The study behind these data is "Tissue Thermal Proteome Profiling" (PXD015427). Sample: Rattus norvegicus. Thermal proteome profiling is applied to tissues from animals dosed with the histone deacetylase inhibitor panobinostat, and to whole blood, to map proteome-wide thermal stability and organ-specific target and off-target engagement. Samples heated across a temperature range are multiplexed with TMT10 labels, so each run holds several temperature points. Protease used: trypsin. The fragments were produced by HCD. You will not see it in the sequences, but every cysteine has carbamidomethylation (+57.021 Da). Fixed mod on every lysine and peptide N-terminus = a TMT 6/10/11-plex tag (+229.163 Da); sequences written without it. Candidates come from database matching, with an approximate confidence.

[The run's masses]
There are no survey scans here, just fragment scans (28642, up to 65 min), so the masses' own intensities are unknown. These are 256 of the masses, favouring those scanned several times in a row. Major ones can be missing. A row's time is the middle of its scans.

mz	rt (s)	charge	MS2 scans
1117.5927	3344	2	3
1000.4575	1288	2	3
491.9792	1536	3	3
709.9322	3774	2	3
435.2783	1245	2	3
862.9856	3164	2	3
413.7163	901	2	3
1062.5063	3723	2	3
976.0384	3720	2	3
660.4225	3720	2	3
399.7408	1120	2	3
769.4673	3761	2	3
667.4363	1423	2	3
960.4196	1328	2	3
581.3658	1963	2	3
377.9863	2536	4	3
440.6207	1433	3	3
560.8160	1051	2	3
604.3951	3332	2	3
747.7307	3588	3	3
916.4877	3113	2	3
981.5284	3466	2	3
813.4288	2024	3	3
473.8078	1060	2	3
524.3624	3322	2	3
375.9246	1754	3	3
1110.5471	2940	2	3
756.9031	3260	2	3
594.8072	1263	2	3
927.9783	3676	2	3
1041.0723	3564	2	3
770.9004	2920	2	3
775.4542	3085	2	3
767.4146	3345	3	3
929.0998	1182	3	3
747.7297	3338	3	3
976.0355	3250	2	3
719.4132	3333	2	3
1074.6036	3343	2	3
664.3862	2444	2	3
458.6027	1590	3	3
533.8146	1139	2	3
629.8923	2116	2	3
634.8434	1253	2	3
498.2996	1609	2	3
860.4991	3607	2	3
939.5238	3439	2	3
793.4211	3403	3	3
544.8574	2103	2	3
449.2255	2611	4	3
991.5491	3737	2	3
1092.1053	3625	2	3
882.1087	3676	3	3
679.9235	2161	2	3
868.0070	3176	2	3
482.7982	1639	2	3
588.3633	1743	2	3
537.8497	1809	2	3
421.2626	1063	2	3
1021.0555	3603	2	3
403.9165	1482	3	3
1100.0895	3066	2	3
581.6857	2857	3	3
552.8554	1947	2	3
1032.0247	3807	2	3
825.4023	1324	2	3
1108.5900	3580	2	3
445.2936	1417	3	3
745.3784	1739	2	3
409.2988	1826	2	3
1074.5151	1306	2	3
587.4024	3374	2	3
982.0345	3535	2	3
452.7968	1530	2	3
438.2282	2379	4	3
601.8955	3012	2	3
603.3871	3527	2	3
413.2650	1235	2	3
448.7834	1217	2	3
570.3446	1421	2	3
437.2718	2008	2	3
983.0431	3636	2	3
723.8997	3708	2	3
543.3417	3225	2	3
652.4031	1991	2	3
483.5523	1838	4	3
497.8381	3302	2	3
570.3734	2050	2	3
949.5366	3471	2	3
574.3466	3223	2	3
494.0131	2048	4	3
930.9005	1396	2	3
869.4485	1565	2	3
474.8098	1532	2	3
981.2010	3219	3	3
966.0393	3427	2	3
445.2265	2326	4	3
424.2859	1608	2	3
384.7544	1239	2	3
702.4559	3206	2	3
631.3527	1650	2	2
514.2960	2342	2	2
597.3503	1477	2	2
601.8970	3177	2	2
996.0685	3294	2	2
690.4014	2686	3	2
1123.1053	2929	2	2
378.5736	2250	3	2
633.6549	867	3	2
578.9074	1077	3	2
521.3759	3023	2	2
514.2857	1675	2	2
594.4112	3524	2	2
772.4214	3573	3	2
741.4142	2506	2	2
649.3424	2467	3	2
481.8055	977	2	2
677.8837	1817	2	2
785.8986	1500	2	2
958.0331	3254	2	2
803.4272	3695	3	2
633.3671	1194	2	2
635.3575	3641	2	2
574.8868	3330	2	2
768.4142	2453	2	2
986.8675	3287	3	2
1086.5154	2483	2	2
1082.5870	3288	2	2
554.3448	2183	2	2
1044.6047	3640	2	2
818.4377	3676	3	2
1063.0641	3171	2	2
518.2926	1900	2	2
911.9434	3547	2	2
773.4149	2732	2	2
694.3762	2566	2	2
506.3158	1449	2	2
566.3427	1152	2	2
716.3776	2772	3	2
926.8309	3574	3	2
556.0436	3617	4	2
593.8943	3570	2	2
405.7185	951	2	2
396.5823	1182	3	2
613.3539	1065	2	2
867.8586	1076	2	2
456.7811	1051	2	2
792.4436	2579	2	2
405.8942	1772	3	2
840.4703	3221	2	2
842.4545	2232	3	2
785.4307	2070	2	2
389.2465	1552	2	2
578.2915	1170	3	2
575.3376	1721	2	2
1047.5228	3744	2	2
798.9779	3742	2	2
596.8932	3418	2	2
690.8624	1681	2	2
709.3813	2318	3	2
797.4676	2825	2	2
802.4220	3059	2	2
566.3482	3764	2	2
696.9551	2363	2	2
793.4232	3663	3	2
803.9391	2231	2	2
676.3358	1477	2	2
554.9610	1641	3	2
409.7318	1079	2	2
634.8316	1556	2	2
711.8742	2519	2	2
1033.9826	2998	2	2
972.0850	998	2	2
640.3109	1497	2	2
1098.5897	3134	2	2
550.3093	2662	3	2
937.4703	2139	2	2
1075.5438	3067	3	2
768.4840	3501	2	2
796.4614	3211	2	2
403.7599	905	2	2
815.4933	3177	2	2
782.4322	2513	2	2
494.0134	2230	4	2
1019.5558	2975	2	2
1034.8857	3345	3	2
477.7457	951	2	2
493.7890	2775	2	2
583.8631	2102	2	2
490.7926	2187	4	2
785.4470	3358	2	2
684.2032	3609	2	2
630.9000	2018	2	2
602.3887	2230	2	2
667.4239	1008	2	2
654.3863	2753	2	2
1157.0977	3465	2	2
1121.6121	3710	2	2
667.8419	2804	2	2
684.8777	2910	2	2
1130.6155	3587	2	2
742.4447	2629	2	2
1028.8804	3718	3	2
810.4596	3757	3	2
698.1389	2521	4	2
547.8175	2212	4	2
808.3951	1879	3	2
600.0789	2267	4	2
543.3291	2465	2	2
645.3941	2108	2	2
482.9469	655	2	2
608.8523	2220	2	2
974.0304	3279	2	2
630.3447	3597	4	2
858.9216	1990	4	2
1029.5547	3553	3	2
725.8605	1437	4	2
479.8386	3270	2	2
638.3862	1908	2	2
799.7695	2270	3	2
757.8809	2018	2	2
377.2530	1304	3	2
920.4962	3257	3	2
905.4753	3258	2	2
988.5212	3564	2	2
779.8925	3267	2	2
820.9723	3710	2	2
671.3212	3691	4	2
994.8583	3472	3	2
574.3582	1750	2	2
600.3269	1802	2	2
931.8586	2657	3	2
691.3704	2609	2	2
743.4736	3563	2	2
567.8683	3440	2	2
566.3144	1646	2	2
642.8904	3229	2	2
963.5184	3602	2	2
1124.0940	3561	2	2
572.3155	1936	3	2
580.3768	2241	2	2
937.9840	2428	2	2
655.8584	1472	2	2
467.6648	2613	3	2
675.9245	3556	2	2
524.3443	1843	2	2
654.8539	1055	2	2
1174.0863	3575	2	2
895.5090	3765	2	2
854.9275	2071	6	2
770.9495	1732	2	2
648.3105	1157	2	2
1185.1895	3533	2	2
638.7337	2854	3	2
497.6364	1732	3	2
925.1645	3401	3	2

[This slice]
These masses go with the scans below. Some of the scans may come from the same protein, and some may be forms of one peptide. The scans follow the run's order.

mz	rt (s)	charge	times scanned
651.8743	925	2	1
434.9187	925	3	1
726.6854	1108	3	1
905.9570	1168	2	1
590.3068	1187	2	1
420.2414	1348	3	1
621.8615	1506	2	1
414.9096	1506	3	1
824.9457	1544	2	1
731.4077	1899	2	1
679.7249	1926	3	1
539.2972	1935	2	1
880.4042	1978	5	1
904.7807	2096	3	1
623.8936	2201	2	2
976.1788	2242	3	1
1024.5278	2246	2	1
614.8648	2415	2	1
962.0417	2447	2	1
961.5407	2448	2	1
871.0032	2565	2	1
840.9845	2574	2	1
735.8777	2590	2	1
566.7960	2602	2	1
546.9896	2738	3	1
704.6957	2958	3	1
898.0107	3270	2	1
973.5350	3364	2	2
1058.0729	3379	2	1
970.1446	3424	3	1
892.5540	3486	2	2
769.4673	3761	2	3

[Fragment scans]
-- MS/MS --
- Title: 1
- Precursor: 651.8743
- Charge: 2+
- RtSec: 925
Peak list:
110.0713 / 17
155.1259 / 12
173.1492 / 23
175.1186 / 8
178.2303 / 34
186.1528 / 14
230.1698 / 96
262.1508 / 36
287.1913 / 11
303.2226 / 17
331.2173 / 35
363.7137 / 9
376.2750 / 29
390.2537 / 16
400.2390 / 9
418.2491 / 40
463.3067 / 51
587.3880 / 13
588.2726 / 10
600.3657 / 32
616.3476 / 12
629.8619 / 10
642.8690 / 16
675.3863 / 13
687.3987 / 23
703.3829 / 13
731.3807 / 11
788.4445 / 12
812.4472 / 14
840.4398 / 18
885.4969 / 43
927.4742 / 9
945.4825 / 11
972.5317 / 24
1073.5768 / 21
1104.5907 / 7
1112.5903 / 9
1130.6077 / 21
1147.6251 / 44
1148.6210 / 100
Match: TSPTSHSK - secure, 99%
From: Telomere-associated protein RIF1 (Rif1, A0A8I6AHX2)
Annotation:
110.0713 → imm H
230.1698 → tag ion
303.2226 → a1
331.2173 → b1
376.2750 → y1
390.2537 → a2
400.2390 → b2-H2O
418.2491 → b2
463.3067 → y2
600.3657 → y3
616.3476 → b4
642.8690 → precursor-H2O^2
675.3863 → a5
687.3987 → y4
703.3829 → b5
788.4445 → y5
812.4472 → a6
840.4398 → b6
885.4969 → y6
927.4742 → b7
972.5317 → y7

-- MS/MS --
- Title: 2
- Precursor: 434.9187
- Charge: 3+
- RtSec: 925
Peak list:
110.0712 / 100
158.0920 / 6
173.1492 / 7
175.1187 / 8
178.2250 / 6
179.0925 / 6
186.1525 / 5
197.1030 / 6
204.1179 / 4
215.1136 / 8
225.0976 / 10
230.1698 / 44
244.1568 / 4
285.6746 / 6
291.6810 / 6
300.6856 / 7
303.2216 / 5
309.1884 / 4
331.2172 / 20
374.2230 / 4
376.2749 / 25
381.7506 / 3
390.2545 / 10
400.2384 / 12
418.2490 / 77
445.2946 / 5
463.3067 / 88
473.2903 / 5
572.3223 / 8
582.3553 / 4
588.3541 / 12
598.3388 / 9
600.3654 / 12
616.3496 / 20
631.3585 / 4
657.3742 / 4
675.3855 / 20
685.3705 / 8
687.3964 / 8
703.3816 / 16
Same neutral mass as scan 1, in a different charge state and at about the same time. Shared peaks include scan 1's b1, b2, b4, b5, y1, y2, y3 and y4.
Match: TSPTSHSK - secure, 99%
From: Telomere-associated protein RIF1 (Rif1, A0A8I6AHX2)
Annotation:
110.0712 → imm H
197.1030 → int SH-CO
225.0976 → int SH
230.1698 → tag ion
291.6810 → y3-H2O^2
300.6856 → y3^2
303.2216 → a1
331.2172 → b1
376.2749 → y1
390.2545 → a2
400.2384 → b2-H2O
418.2490 → b2
445.2946 → y2-H2O
463.3067 → y2
582.3553 → y3-H2O
588.3541 → a4
598.3388 → b4-H2O
600.3654 → y3
616.3496 → b4
675.3855 → a5
685.3705 → b5-H2O
687.3964 → y4
703.3816 → b5

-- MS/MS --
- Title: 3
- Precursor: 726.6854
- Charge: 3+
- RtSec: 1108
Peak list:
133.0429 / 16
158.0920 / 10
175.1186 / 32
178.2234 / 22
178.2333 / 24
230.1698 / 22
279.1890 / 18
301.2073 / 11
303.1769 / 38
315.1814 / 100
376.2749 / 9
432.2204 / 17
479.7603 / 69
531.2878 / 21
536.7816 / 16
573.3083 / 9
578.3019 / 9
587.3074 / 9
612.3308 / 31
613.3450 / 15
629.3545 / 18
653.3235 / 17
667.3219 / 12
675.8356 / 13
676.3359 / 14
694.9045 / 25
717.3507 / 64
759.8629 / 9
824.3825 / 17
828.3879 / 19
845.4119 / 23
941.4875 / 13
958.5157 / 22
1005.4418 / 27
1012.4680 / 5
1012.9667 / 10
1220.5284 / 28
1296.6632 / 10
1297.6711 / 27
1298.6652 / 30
Match: RQDLTDGGTCQGEVEQR - secure, 99%
From: Spermatogenesis associated 31 subfamily D, member 1B (Spata31d1b, A0A8I5ZXY1)
Annotation:
133.0429 → imm C(cam)
158.0920 → y1-NH3
175.1186 → y1
230.1698 → tag ion
303.1769 → y2
315.1814 → b3^2
432.2204 → y3
479.7603 → b6^2
531.2878 → y4
536.7816 → b8^2
578.3019 → b9-H2O^2
587.3074 → b9^2
612.3308 → b3-NH3
629.3545 → b3
667.3219 → b10^2
717.3507 → y6
759.8629 → b12^2
824.3825 → b13^2
828.3879 → y7-NH3
845.4119 → y7
941.4875 → b6-NH3
958.5157 → b6
1005.4418 → y8
1220.5284 → y11

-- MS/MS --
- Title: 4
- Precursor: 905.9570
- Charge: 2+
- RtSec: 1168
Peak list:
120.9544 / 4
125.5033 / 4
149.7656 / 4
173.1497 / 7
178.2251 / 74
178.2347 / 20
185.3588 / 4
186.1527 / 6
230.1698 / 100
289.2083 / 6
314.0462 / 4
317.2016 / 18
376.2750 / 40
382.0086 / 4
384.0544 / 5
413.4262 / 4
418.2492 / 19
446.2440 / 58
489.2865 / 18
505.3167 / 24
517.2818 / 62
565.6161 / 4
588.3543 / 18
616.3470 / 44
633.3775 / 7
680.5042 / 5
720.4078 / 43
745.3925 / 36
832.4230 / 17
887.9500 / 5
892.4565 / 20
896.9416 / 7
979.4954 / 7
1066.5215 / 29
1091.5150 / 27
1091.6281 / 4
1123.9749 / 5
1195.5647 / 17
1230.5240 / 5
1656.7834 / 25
Match: SEAVESSGDSQEK - secure, 99%
From: Telomere-associated protein RIF1 (Rif1, A0A8I6AHX2)
Annotation:
230.1698 → tag ion
289.2083 → a1
317.2016 → b1
376.2750 → y1
418.2492 → a2
446.2440 → b2
489.2865 → a3
505.3167 → y2
517.2818 → b3
588.3543 → a4
616.3470 → b4
633.3775 → y3
720.4078 → y4
745.3925 → b5
832.4230 → b6
892.4565 → y6
979.4954 → y7
1066.5215 → y8
1195.5647 → y9

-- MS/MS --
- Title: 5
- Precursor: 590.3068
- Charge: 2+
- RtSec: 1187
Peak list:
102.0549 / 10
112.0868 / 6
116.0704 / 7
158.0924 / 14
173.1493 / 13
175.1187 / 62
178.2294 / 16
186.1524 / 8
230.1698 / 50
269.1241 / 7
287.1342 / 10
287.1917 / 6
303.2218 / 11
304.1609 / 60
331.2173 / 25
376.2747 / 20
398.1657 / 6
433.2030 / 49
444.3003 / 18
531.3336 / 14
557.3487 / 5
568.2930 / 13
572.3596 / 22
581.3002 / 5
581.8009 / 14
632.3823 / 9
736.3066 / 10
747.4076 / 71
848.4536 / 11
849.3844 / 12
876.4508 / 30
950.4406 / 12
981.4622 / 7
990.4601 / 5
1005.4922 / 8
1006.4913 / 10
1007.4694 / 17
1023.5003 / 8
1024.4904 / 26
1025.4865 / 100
Match: TLSTDEER - secure, 99%
From: Telomere-associated protein RIF1 (Rif1, A0A8I6AHX2)
Annotation:
102.0549 → imm E
112.0868 → imm R-NH3
158.0924 → y1-NH3
175.1187 → y1
230.1698 → tag ion
287.1342 → y2-NH3
303.2218 → a1
304.1609 → y2
331.2173 → b1
433.2030 → y3
444.3003 → b2
531.3336 → b3
581.3002 → precursor-H2O^2
632.3823 → b4
736.3066 → y6
747.4076 → b5
848.4536 → a6
876.4508 → b6
1005.4922 → b7
1006.4913 → b7 13C

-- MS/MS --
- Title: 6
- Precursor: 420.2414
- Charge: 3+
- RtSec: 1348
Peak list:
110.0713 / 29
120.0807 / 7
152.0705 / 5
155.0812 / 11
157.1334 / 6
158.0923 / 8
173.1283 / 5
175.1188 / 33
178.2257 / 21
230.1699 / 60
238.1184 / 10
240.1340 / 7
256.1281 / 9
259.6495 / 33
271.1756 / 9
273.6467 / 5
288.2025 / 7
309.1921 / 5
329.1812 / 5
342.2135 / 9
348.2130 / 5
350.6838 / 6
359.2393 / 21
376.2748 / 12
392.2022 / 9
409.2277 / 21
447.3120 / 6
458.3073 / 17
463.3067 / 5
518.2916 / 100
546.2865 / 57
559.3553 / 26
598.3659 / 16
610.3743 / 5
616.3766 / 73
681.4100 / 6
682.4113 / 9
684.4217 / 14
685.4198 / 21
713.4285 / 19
Match: YH(+15.99)PGTVALR - outside chance, 30%
From: a variant or close relative of Histone H3.1 (Q6LED0), if the peptide is right
Annotation:
110.0713 → imm H
155.0812 → int PG
158.0923 → y1-NH3
175.1188 → y1
230.1699 → tag ion
238.1184 → int PGT-H2O
256.1281 → int PGT
271.1756 → y2-NH3
273.6467 → b2^2
288.2025 → y2
329.1812 → int GTVA
342.2135 → y3-NH3
348.2130 → y7-H2O^2
350.6838 → b4^2
359.2393 → y3
392.2022 → b5-H2O^2
458.3073 → y4
518.2916 → a2
546.2865 → b2
559.3553 → y5
598.3659 → y6-H2O
616.3766 → y6
713.4285 → y7

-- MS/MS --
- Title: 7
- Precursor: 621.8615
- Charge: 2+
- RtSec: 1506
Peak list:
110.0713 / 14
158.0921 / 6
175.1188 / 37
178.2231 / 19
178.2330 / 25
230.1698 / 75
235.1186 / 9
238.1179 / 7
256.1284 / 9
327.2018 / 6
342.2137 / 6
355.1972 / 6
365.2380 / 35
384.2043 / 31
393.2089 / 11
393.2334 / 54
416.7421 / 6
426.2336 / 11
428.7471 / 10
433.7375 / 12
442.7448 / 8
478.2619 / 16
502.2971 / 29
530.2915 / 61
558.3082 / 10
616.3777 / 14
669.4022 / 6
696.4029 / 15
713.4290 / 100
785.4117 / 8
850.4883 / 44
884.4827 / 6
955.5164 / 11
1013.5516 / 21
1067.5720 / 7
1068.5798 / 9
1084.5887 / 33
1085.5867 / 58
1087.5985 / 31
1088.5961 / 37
Match: YHPGTVALR - secure, 99%
From: a variant or close relative of Histone H3.1 (Q6LED0)
Annotation:
110.0713 → imm H
158.0921 → y1-NH3
175.1188 → y1
230.1698 → tag ion
235.1186 → int HP
238.1179 → int PGT-H2O
256.1284 → int PGT
342.2137 → y3-NH3
355.1972 → int PGTV
365.2380 → a1
384.2043 → b5-H2O^2
393.2089 → b5^2
393.2334 → b1
416.7421 → y8-H2O^2
426.2336 → int PGTVA
433.7375 → b6-H2O^2
442.7448 → b6^2
478.2619 → b7^2
502.2971 → a2
530.2915 → b2
616.3777 → y6
696.4029 → y7-NH3
713.4290 → y7
785.4117 → b5
850.4883 → y8
884.4827 → b6
955.5164 → b7

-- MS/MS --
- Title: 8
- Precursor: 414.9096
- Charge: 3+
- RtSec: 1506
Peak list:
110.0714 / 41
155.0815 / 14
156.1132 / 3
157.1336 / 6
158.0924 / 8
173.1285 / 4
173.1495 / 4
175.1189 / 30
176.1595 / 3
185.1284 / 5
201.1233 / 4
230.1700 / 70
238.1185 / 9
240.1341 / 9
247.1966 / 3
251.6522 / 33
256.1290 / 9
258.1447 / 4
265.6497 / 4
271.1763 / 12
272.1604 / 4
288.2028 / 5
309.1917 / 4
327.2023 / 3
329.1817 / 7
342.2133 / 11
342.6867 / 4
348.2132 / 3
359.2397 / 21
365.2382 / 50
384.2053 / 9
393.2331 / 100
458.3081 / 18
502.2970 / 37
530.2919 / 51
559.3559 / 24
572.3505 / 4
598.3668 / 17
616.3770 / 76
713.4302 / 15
The same neutral mass as scan 7, at another charge and at about the same time. Shared peaks include that scan's b1, b2, y1, y6 and y7.
Match: YHPGTVALR - secure, 99%
From: a variant or close relative of Histone H3.1 (Q6LED0)
Annotation:
110.0714 → imm H
155.0815 → int PG
157.1336 → int AL-CO
158.0924 → y1-NH3
173.1285 → int TV-CO
175.1189 → y1
185.1284 → int AL
201.1233 → int TV
230.1700 → tag ion
238.1185 → int PGT-H2O
240.1341 → int GTV-H2O
256.1290 → int PGT
258.1447 → int GTV
265.6497 → b2^2
271.1763 → y2-NH3
272.1604 → int TVA
288.2028 → y2
329.1817 → int GTVA
342.2133 → y3-NH3
342.6867 → b4^2
348.2132 → y7-H2O^2
359.2397 → y3
365.2382 → a1
384.2053 → b5-H2O^2
393.2331 → b1
458.3081 → y4
502.2970 → a2
530.2919 → b2
559.3559 → y5
598.3668 → y6-H2O
616.3770 → y6
713.4302 → y7

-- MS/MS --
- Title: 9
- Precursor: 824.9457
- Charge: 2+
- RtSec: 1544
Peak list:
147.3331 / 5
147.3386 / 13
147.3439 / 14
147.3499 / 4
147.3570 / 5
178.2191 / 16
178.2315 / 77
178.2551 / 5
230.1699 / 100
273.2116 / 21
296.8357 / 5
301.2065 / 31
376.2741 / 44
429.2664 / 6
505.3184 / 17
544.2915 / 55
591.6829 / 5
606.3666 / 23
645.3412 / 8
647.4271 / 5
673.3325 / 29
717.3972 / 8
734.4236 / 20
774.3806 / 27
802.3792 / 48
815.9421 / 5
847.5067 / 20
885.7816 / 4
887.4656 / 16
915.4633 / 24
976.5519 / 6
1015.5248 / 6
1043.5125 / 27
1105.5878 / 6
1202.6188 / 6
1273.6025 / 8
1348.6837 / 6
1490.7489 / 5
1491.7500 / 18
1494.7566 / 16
Match: AQDEELQTEK - secure, 99%
From: Albumin superfamily member 1 (Albfm1, F7FAY5)
Annotation:
230.1699 → tag ion
273.2116 → a1
301.2065 → b1
376.2741 → y1
429.2664 → b2
505.3184 → y2
544.2915 → b3
606.3666 → y3
645.3412 → a4
673.3325 → b4
717.3972 → y4-NH3
734.4236 → y4
774.3806 → a5
802.3792 → b5
815.9421 → precursor-H2O^2
847.5067 → y5
887.4656 → a6
915.4633 → b6
976.5519 → y6
1015.5248 → a7
1043.5125 → b7
1105.5878 → y7
1202.6188 → y8-H2O
1273.6025 → b9
1348.6837 → y9

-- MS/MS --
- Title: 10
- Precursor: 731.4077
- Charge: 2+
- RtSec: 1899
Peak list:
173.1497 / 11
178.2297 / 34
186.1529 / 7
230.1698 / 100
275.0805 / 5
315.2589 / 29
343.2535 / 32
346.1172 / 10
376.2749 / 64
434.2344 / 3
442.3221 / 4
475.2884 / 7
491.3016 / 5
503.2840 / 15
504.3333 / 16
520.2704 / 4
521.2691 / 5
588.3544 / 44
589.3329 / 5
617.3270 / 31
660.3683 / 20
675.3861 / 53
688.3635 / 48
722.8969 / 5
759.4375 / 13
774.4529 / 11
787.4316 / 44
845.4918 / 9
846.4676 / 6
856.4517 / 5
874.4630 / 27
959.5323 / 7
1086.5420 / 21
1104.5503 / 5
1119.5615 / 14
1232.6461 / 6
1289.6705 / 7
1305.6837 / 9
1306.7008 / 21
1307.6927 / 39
Match: ICNAVSPDK - secure, 99%
From: methenyltetrahydrofolate cyclohydrolase (Mthfd2, A0A8I6GID3)
Annotation:
230.1698 → tag ion
275.0805 → int CN
315.2589 → a1
343.2535 → b1
346.1172 → int CNA
376.2749 → y1
475.2884 → a2
491.3016 → y2
503.2840 → b2
588.3544 → y3
589.3329 → a3
617.3270 → b3
660.3683 → a4
675.3861 → y4
688.3635 → b4
722.8969 → precursor-NH3^2
759.4375 → a5
774.4529 → y5
787.4316 → b5
845.4918 → y6
846.4676 → a6
856.4517 → b6-H2O
874.4630 → b6
959.5323 → y7
1086.5420 → b8
1119.5615 → y8

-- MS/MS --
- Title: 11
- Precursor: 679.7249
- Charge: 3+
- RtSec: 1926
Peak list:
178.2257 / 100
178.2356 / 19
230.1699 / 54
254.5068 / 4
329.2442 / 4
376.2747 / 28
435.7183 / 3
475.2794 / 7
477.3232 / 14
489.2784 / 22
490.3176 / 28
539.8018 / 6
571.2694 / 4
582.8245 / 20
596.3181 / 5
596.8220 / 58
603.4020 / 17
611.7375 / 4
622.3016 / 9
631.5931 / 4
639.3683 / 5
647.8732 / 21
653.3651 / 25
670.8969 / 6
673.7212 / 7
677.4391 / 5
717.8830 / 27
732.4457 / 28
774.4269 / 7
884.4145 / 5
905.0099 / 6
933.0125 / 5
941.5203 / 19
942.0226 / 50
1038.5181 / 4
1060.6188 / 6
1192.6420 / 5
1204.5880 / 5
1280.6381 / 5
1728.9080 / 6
Match: CKTETNIELNK - secure, 99%
From: Telomere-associated protein RIF1 (Rif1, A0A8I6AHX2)
Annotation:
230.1699 → tag ion
376.2747 → y1
489.2784 → b4^2
490.3176 → y2
539.8018 → b5^2
596.8220 → b6^2
603.4020 → y3
653.3651 → b7^2
673.7212 → precursor-H2O^3
717.8830 → b8^2
732.4457 → y4
774.4269 → b9^2
1060.6188 → y7
1192.6420 → b6

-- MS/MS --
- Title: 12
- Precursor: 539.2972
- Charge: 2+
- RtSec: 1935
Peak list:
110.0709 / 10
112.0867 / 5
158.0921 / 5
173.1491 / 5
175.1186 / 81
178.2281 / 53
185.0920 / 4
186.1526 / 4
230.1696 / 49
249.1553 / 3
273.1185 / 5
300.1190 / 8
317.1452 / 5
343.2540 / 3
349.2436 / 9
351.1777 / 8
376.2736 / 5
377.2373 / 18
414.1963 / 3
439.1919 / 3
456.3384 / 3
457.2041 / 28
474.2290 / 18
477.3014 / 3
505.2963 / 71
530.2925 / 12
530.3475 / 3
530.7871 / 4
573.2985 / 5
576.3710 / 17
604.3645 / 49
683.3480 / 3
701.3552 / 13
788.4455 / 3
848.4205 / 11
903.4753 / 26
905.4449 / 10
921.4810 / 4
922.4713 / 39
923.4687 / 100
Match: FQVPSDR - probable, 95%
From: Centrosomal protein of 72 kDa (Cep72, D3ZVQ1)
Annotation:
112.0867 → imm R-NH3
158.0921 → y1-NH3
175.1186 → y1
185.0920 → int PS
230.1696 → tag ion
273.1185 → y2-NH3
300.1190 → int PSD
349.2436 → a1
351.1777 → y6^2
377.2373 → b1
457.2041 → y4-NH3
474.2290 → y4
477.3014 → a2
505.2963 → b2
530.2925 → precursor-H2O^2
530.7871 → precursor-NH3^2
573.2985 → y5
576.3710 → a3
604.3645 → b3
683.3480 → y6-H2O
701.3552 → y6
788.4455 → b5
903.4753 → b6

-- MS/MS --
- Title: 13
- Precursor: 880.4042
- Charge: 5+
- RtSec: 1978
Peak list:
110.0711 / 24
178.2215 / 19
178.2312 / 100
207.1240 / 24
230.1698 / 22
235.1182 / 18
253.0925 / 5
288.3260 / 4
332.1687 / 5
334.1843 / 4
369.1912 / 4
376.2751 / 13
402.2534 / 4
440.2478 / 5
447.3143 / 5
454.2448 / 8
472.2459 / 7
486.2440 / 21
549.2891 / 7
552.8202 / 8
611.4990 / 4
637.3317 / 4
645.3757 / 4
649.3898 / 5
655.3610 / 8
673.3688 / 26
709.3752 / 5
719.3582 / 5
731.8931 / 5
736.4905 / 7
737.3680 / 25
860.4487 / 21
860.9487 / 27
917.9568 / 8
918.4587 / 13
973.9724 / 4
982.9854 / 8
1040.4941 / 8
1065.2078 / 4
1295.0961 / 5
Match: TAM(+15.99)STPHVAEPAENEHDEQDEN(+0.98)GAEASAELRADAMAK - probable, 85%
From: Moesin (Msn, O35763)
Annotation:
110.0711 → imm H
230.1698 → tag ion
334.1843 → int PHV
376.2751 → y1
402.2534 → b2
447.3143 → y2
486.2440 → b7^2
549.2891 → b3
552.8202 → y8^2
649.3898 → y4
673.3688 → b5-CH4SO
709.3752 → a5
719.3582 → b5-H2O
731.8931 → y12^2
737.3680 → b5
860.4487 → y15^2
860.9487 → y15^2 13C
917.9568 → y16^2
918.4587 → y16^2 13C
973.9724 → y17-NH3^2

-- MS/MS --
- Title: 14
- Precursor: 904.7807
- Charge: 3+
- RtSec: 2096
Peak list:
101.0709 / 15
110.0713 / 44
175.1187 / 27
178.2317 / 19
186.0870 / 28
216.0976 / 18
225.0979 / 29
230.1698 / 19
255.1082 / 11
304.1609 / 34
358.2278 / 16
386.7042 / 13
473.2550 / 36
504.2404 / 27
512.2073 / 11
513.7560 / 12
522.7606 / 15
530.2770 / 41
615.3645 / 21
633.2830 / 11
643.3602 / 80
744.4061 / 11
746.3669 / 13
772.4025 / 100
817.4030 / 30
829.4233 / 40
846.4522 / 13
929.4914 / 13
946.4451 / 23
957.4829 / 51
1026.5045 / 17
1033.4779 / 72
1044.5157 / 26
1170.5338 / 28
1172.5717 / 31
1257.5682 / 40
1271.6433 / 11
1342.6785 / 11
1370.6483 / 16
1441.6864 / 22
Match: QDGLEGQSQVALSHSEALEAEER - secure, 99%
From: Centrosomal protein of 72 kDa (Cep72, D3ZVQ1)
Annotation:
101.0709 → imm Q
110.0713 → imm H
175.1187 → y1
186.0870 → int GQ
216.0976 → int QS
225.0979 → int SH
230.1698 → tag ion
304.1609 → y2
358.2278 → b1
473.2550 → b2
504.2404 → y4
530.2770 → b3
615.3645 → a4
633.2830 → y5
643.3602 → b4
744.4061 → a5
746.3669 → y6
772.4025 → b5
817.4030 → y7
829.4233 → b6
929.4914 → a7
946.4451 → y8
957.4829 → b7
1026.5045 → b8-H2O
1033.4779 → y9
1044.5157 → b8
1170.5338 → y10
1172.5717 → b9
1257.5682 → y11
1271.6433 → b10
1342.6785 → b11
1370.6483 → y12
1441.6864 → y13

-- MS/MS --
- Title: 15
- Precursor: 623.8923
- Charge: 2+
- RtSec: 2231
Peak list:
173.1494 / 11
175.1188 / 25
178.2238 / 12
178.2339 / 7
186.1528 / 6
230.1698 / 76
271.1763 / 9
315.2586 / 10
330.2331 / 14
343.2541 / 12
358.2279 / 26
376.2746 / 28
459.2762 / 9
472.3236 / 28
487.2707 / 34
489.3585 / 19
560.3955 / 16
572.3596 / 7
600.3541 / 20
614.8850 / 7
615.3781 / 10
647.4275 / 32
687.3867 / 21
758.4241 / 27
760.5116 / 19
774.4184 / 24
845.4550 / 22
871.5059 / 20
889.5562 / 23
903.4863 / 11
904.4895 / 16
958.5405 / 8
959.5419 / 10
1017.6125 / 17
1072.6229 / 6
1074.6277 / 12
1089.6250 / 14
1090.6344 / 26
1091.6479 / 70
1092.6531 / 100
Match: QELSALK - secure, 99%
From: General vesicular transport factor p115 (Uso1, P41542)
Annotation:
230.1698 → tag ion
330.2331 → a1
358.2279 → b1
376.2746 → y1
459.2762 → a2
487.2707 → b2
489.3585 → y2
560.3955 → y3
572.3596 → a3
600.3541 → b3
614.8850 → precursor-H2O^2
615.3781 → precursor-NH3^2
647.4275 → y4
687.3867 → b4
758.4241 → b5
760.5116 → y5
871.5059 → b6
889.5562 → y6

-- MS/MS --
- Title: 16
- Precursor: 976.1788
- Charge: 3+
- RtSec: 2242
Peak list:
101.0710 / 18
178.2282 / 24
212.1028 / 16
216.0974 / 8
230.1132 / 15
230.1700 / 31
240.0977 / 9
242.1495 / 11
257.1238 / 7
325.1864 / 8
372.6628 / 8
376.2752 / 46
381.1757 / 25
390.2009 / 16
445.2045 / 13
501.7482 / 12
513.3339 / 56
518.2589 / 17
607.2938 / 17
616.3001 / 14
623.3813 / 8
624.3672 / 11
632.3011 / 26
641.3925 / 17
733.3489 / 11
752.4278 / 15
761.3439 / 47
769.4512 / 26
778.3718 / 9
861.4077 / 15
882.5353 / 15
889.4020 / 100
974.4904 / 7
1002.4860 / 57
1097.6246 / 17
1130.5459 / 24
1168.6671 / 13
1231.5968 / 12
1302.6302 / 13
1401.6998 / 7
Match: CQNEQLQTAVTQQASQIQQHK - secure, 99%
From: General vesicular transport factor p115 (Uso1, P41542)
Annotation:
101.0710 → imm Q
212.1028 → int QT-H2O
216.0974 → int SQ
230.1132 → int QT
230.1700 → tag ion
242.1495 → int QL
257.1238 → int QQ
376.2752 → y1
390.2009 → b1
513.3339 → y2
518.2589 → b2
623.3813 → y3-H2O
624.3672 → y3-NH3
632.3011 → b3
641.3925 → y3
733.3489 → a4
752.4278 → y4-NH3
761.3439 → b4
769.4512 → y4
861.4077 → a5
882.5353 → y5
889.4020 → b5
974.4904 → a6
1002.4860 → b6
1097.6246 → y7
1130.5459 → b7
1168.6671 → y8
1231.5968 → b8
1302.6302 → b9
1401.6998 → b10

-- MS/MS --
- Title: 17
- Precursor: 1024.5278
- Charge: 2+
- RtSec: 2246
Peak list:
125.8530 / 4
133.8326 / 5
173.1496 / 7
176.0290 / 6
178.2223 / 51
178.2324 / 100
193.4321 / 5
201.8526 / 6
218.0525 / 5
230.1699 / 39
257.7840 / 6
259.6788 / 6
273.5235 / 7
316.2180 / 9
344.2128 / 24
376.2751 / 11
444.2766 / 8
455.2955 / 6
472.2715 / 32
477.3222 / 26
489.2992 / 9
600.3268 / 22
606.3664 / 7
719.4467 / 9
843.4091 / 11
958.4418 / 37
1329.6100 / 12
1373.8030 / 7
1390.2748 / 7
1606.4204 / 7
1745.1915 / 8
Match: NQQQDDIEELETK - secure, 99%
From: Serine/threonine-protein kinase WNK1 (Wnk1, Q9JIH7)
Annotation:
230.1699 → tag ion
316.2180 → a1
344.2128 → b1
376.2751 → y1
444.2766 → a2
472.2715 → b2
477.3222 → y2
600.3268 → b3
606.3664 → y3
719.4467 → y4
843.4091 → b5
958.4418 → b6
1329.6100 → b9

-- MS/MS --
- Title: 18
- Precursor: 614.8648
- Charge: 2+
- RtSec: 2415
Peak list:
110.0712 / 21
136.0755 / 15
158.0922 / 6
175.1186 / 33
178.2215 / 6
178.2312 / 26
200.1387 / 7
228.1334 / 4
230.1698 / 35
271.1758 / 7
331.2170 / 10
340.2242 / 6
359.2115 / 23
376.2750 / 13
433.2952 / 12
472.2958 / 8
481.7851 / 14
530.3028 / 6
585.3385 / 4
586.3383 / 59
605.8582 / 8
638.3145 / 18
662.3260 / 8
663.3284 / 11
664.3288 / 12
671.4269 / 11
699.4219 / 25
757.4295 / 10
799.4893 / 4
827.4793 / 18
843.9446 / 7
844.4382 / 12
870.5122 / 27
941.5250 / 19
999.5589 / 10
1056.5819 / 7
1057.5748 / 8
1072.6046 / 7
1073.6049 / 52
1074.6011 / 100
Match: ELNIQNLR - probable, 95%
From: URB2 ribosome biogenesis homolog (Urb2, D4AAN0)
Annotation:
158.0922 → y1-NH3
175.1186 → y1
230.1698 → tag ion
271.1758 → y2-NH3
331.2170 → a1
359.2115 → b1
472.2958 → b2
530.3028 → y4
586.3383 → b3
605.8582 → precursor-H2O^2
671.4269 → a4
699.4219 → b4
757.4295 → y6
799.4893 → a5
827.4793 → b5
870.5122 → y7
941.5250 → b6

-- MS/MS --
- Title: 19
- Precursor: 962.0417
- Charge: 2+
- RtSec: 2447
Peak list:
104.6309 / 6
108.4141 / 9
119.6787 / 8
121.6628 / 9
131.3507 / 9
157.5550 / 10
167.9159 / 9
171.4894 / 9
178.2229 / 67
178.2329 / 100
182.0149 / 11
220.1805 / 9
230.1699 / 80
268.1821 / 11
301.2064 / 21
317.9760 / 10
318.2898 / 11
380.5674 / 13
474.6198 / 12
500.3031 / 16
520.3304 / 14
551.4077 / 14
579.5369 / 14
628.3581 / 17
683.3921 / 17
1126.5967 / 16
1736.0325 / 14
Match: AAQQLQEQLYSGK as its M+1 isotope - secure, 99%
From: Ccdc186 (Ccdc186, A0ABZ3NNW6)
Annotation:
230.1699 → tag ion
301.2064 → b1
500.3031 → b3
520.3304 → y3
628.3581 → b4
683.3921 → y4
1126.5967 → b8

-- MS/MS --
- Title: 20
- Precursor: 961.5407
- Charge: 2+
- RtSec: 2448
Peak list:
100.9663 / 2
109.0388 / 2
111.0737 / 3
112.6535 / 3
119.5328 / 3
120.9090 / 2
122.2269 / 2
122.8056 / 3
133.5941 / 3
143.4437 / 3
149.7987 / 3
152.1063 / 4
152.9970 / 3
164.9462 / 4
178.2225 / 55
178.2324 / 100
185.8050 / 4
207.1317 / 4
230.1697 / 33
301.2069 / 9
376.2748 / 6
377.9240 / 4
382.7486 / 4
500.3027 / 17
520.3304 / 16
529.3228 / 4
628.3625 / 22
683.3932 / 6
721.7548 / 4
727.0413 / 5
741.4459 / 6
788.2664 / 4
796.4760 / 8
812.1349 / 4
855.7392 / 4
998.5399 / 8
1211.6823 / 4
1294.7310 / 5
Match: AAQQLQEQLYSGK - secure, 99%
From: Ccdc186 (Ccdc186, A0ABZ3NNW6)
Annotation:
230.1697 → tag ion
301.2069 → b1
376.2748 → y1
500.3027 → b3
520.3304 → y3
628.3625 → b4
683.3932 → y4
741.4459 → b5
796.4760 → y5
998.5399 → b7
1294.7310 → y9

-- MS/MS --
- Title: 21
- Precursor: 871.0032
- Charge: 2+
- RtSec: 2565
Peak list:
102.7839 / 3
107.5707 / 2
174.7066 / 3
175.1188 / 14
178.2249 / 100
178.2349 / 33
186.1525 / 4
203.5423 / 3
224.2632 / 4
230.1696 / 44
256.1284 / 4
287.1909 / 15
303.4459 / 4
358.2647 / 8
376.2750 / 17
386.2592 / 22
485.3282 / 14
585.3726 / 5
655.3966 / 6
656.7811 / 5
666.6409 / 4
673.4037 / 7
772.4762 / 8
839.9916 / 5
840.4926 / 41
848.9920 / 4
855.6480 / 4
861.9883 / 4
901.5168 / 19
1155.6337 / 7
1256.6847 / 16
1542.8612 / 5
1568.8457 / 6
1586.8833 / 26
Match: GVVTSVEPGTPTVLR - secure, 99%
From: Nuclear receptor co-repressor 2 (Ncor2, A0A0G2JU91)
Annotation:
175.1188 → y1
230.1696 → tag ion
256.1284 → int PGT
287.1909 → b1
358.2647 → a2
386.2592 → b2
485.3282 → b3
585.3726 → y5
655.3966 → b5-H2O
673.4037 → b5
772.4762 → b6
840.4926 → y8
901.5168 → b7
1155.6337 → y11
1256.6847 → y12

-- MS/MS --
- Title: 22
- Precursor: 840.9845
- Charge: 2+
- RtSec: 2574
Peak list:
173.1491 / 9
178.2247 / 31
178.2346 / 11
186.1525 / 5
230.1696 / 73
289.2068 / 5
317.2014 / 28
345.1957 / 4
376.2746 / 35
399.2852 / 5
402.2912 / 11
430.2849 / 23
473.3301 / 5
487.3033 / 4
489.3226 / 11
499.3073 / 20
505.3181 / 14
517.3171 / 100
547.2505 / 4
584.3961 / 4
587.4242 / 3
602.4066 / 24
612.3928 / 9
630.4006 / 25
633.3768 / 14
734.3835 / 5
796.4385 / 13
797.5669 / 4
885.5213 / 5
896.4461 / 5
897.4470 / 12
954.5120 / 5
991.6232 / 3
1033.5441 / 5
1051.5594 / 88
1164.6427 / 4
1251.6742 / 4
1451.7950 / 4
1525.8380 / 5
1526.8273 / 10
Match: SLSIPGTYQEK - secure, 99%
From: Centrosomal protein of 72 kDa (Cep72, D3ZVQ1)
Annotation:
230.1696 → tag ion
289.2068 → a1
317.2014 → b1
376.2746 → y1
402.2912 → a2
430.2849 → b2
487.3033 → y2-H2O
489.3226 → a3
499.3073 → b3-H2O
505.3181 → y2
517.3171 → b3
547.2505 → int PGTYQ
602.4066 → a4
612.3928 → b4-H2O
630.4006 → b4
633.3768 → y3
796.4385 → y4
885.5213 → b7
954.5120 → y6
1033.5441 → y7-H2O
1051.5594 → y7
1164.6427 → y8
1251.6742 → y9

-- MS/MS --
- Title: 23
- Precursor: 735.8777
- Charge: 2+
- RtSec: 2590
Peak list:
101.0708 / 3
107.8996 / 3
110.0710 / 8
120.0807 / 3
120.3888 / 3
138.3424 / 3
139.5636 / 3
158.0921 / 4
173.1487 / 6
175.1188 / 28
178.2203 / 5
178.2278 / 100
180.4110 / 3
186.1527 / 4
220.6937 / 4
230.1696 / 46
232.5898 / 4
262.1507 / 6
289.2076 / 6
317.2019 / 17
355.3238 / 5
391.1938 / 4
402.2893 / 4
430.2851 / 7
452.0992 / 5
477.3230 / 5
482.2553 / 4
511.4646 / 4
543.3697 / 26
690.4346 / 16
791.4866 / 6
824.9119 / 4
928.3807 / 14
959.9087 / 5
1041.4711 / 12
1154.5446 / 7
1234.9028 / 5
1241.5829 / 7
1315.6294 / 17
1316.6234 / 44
Match: SLLFTCESER - secure, 99%
From: Cancer-associated gene 1 protein homolog (Cage1, Q66HB6)
Annotation:
120.0807 → imm F
158.0921 → y1-NH3
175.1188 → y1
230.1696 → tag ion
289.2076 → a1
317.2019 → b1
391.1938 → y3
402.2893 → a2
430.2851 → b2
543.3697 → b3
690.4346 → b4
791.4866 → b5
928.3807 → y7
1041.4711 → y8
1154.5446 → y9

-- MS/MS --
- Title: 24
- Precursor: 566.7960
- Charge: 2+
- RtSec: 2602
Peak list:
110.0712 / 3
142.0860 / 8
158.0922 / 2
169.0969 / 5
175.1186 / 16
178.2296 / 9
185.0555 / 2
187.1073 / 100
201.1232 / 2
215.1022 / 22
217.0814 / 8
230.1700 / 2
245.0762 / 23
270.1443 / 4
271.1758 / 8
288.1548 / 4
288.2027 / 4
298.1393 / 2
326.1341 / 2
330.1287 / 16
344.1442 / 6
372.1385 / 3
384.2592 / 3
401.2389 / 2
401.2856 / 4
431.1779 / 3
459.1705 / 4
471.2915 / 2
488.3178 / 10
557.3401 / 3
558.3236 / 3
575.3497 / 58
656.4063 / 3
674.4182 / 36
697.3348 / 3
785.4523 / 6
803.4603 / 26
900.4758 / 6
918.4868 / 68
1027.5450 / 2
Match: no reliable match

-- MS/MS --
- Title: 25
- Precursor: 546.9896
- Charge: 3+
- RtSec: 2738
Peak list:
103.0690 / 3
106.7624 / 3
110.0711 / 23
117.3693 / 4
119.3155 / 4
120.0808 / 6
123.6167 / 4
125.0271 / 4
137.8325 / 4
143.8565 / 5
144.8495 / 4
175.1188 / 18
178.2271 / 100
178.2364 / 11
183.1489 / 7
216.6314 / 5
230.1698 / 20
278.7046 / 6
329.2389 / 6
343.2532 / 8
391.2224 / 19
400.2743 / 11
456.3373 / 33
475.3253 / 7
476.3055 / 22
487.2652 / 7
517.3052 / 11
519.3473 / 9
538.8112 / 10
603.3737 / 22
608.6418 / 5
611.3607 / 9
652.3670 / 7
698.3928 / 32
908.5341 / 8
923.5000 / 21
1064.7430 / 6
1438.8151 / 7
Match: LLM(+15.99)QPLSSIHVR - secure, 99%
From: Telomere-associated protein RIF1 (Rif1, A0A8I6AHX2)
Annotation:
110.0711 → imm H
175.1188 → y1
230.1698 → tag ion
343.2532 → b1
456.3373 → b2
603.3737 → b3
611.3607 → y5
698.3928 → y6
908.5341 → y8

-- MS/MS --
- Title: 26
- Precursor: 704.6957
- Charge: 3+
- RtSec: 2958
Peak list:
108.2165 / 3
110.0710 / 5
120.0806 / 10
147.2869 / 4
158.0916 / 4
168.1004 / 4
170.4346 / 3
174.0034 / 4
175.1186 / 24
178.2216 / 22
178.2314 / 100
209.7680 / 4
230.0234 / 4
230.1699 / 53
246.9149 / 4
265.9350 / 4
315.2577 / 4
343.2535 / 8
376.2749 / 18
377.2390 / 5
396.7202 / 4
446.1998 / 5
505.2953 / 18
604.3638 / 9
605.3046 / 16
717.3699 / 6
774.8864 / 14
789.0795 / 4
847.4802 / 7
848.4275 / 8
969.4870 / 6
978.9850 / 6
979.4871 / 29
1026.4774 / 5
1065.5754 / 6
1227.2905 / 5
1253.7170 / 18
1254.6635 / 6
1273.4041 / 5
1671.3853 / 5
Against scan 12, this peptide measures about 1034.49 Da heavier. The peaks in common include that scan's b1, b2, b3 and y1.
Match: FQVPSDRECLSFLER - secure, 99%
From: Centrosomal protein of 72 kDa (Cep72, D3ZVQ1)
Annotation:
120.0806 → imm F
158.0916 → y1-NH3
175.1186 → y1
230.1699 → tag ion
377.2390 → b1
505.2953 → b2
604.3638 → b3
605.3046 → y9^2
774.8864 → b11^2
848.4275 → b12^2
969.4870 → b14^2

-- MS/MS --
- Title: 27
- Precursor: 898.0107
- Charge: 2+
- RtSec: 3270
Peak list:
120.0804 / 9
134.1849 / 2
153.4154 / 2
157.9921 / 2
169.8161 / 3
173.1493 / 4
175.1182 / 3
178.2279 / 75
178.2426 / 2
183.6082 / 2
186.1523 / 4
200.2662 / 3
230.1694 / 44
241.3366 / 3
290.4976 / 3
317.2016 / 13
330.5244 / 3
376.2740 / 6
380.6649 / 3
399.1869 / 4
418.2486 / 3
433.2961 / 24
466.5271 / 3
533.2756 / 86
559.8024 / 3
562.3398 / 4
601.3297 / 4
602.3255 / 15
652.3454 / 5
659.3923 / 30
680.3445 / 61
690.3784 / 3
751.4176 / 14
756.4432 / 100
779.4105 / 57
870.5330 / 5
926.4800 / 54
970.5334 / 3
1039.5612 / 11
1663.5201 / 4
Match: STDFVFIPPEGK - probable, 90%
From: Telomere-associated protein RIF1 (Rif1, A0A8I6AHX2)
Annotation:
120.0804 → imm F
230.1694 → tag ion
317.2016 → b1
376.2740 → y1
418.2486 → b2
433.2961 → y2
533.2756 → b3
562.3398 → y3
652.3454 → a4
659.3923 → y4
680.3445 → b4
751.4176 → a5
756.4432 → y5
779.4105 → b5
926.4800 → b6
1039.5612 → b7

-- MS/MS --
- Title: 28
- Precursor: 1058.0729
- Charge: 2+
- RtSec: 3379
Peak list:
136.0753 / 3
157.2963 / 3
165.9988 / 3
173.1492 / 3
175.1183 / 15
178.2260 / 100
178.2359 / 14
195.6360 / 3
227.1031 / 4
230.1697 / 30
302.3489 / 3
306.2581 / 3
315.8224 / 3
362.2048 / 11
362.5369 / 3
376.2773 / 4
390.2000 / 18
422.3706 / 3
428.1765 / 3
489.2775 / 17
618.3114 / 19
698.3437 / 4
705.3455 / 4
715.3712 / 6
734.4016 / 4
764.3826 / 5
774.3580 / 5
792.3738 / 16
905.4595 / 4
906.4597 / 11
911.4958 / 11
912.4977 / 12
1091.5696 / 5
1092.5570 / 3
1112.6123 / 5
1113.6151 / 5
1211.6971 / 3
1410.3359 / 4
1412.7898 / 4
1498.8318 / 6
Match: CLDSSLVSLPVPESNLR - secure, 99%
From: Telomere-associated protein RIF1 (Rif1, A0A8I6AHX2)
Annotation:
175.1183 → y1
230.1697 → tag ion
362.2048 → a1
390.2000 → b1
428.1765 → int PESN
489.2775 → y4
618.3114 → b3
698.3437 → y6-NH3
705.3455 → b4
715.3712 → y6
764.3826 → a5
774.3580 → b5-H2O
792.3738 → b5
905.4595 → b6
911.4958 → y8
912.4977 → y8 13C
1091.5696 → b8

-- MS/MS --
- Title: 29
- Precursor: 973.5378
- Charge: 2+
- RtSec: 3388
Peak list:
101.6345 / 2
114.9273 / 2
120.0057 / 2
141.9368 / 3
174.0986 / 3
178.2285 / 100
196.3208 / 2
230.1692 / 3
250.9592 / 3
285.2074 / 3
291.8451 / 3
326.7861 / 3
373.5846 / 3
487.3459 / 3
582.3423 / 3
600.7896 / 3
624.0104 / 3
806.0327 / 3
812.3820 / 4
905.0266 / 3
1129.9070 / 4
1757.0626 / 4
Match: none found

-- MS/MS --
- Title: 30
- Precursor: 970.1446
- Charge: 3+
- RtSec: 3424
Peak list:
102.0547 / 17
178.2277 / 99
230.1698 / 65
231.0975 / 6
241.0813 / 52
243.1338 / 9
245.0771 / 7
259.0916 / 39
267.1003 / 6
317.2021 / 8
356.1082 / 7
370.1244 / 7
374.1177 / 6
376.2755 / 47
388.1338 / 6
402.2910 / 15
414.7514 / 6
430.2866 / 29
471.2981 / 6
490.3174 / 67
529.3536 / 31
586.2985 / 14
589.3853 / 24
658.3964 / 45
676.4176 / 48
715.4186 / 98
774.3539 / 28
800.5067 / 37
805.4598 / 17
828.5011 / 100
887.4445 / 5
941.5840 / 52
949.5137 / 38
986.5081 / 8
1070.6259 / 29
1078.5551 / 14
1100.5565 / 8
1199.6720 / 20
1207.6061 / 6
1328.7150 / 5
Match: SIVEGIIEEEEEDEEGSESVNK - secure, 99%
From: Protein phosphatase methylesterase 1 (Ppme1, Q4FZT2)
Annotation:
102.0547 → imm E
230.1698 → tag ion
231.0975 → int EE-CO
241.0813 → int EE-H2O
243.1338 → int IE
245.0771 → int ED
259.0916 → int EE
317.2021 → b1
356.1082 → int EED-H2O
370.1244 → int EEE-H2O
374.1177 → int EED
376.2755 → y1
388.1338 → int EEE
402.2910 → a2
430.2866 → b2
490.3174 → y2
529.3536 → b3
589.3853 → y3
658.3964 → b4
676.4176 → y4
715.4186 → b5
800.5067 → a6
805.4598 → y5
828.5011 → b6
941.5840 → b7
949.5137 → y7
1070.6259 → b8
1078.5551 → y8
1199.6720 → b9
1207.6061 → y9
1328.7150 → b10

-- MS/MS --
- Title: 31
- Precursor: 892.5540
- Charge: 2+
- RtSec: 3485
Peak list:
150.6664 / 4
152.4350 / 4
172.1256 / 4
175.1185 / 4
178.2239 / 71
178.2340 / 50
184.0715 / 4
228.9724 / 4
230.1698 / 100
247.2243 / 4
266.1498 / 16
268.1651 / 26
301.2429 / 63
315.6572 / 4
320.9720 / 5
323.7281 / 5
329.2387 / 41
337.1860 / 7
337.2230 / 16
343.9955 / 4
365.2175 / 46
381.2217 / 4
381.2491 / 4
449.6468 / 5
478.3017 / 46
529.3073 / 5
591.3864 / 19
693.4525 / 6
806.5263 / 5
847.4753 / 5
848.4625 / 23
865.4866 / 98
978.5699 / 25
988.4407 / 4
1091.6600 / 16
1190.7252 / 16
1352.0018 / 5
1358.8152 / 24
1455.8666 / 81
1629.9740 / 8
Match: VPPAVIIPPAAPLSGR - secure, 99%
From: Serine/threonine-protein kinase WNK1 (Wnk1, Q9JIH7)
Annotation:
175.1185 → y1
230.1698 → tag ion
266.1498 → int PPA
268.1651 → int PAV
301.2429 → a1
329.2387 → b1
337.1860 → int PPAA
365.2175 → int PPAV
381.2491 → int PAVI
478.3017 → int PPAVI
529.3073 → y5
591.3864 → int PPAVII
693.4525 → b5
806.5263 → b6
847.4753 → y9-H2O
848.4625 → y9-NH3
865.4866 → y9
978.5699 → y10
1091.6600 → y11
1190.7252 → y12
1358.8152 → y14
1455.8666 → y15

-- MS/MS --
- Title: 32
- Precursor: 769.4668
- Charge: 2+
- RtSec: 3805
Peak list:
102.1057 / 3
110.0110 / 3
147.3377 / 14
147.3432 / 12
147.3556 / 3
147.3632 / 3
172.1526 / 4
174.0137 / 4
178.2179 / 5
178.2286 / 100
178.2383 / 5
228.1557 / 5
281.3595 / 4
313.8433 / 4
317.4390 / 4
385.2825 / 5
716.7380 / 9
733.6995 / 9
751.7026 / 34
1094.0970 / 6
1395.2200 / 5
Match: unassigned

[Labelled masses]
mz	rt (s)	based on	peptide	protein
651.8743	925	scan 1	TSPTSHSK	Rif1
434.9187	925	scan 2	TSPTSHSK	Rif1
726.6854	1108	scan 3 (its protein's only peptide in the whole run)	RQDLTDGGTCQGEVEQR	Spata31d1b (rests on one peptide)
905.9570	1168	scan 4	SEAVESSGDSQEK	Rif1
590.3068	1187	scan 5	TLSTDEER	Rif1
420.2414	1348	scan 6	YH(+15.99)PGTVALR (only a guess)	a variant or close relative of Histone H3.1 (Q6LED0), if the peptide is right
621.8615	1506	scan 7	YHPGTVALR	a variant or close relative of Histone H3.1 (Q6LED0)
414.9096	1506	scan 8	YHPGTVALR	a variant or close relative of Histone H3.1 (Q6LED0)
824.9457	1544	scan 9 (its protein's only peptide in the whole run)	AQDEELQTEK	Albfm1 (rests on one peptide)
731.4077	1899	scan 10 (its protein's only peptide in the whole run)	ICNAVSPDK	Mthfd2 (rests on one peptide)
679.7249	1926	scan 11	CKTETNIELNK	Rif1
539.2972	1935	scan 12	FQVPSDR	Cep72
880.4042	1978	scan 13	TAM(+15.99)STPHVAEPAENEHDEQDEN(+0.98)GAEASAELRADAMAK	Msn
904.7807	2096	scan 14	QDGLEGQSQVALSHSEALEAEER	Cep72
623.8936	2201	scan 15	QELSALK	Uso1
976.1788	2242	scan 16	CQNEQLQTAVTQQASQIQQHK	Uso1
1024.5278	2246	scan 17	NQQQDDIEELETK	Wnk1
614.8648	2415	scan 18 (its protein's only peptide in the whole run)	ELNIQNLR	Urb2 (rests on one peptide)
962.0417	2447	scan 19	AAQQLQEQLYSGK as its M+1 isotope	Ccdc186
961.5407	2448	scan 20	AAQQLQEQLYSGK	Ccdc186
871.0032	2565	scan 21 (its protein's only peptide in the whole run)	GVVTSVEPGTPTVLR	Ncor2 (rests on one peptide)
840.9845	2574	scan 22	SLSIPGTYQEK	Cep72
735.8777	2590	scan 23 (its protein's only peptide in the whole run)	SLLFTCESER	Cage1 (rests on one peptide)
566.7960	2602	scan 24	unlabelled	-
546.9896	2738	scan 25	LLM(+15.99)QPLSSIHVR	Rif1
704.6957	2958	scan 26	FQVPSDRECLSFLER	Cep72
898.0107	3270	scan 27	STDFVFIPPEGK	Rif1
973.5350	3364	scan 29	unlabelled	-
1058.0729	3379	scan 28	CLDSSLVSLPVPESNLR	Rif1
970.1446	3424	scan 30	SIVEGIIEEEEEDEEGSESVNK	Ppme1
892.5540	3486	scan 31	VPPAVIIPPAAPLSGR	Wnk1
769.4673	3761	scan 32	unlabelled	-

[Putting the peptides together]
- Scans 1, 2, 4, 5, 11, 25, 27 and 28: 7 peptides of Telomere-associated protein RIF1 (Rif1, A0A8I6AHX2). These scans cover residues 325-336, 1047-1058, 1408-1420, 1640-1656, 2044-2054, 2201-2208 and 2350-2357 of its 2430 residues.
- Scans 12, 14, 22 and 26: 4 peptides of Centrosomal protein of 72 kDa (Cep72, D3ZVQ1). These scans cover residues 31-41, 340-354 and 368-390 of its 646 residues.
- Scans 15 and 16: 2 peptides of General vesicular transport factor p115 (Uso1, P41542). These scans cover residues 678-698 and 792-798 of its 959 residues.
- Scans 17 and 31: 2 peptides of Serine/threonine-protein kinase WNK1 (Wnk1, Q9JIH7). These scans cover residues 198-210 and 1852-1867 of its 2126 residues.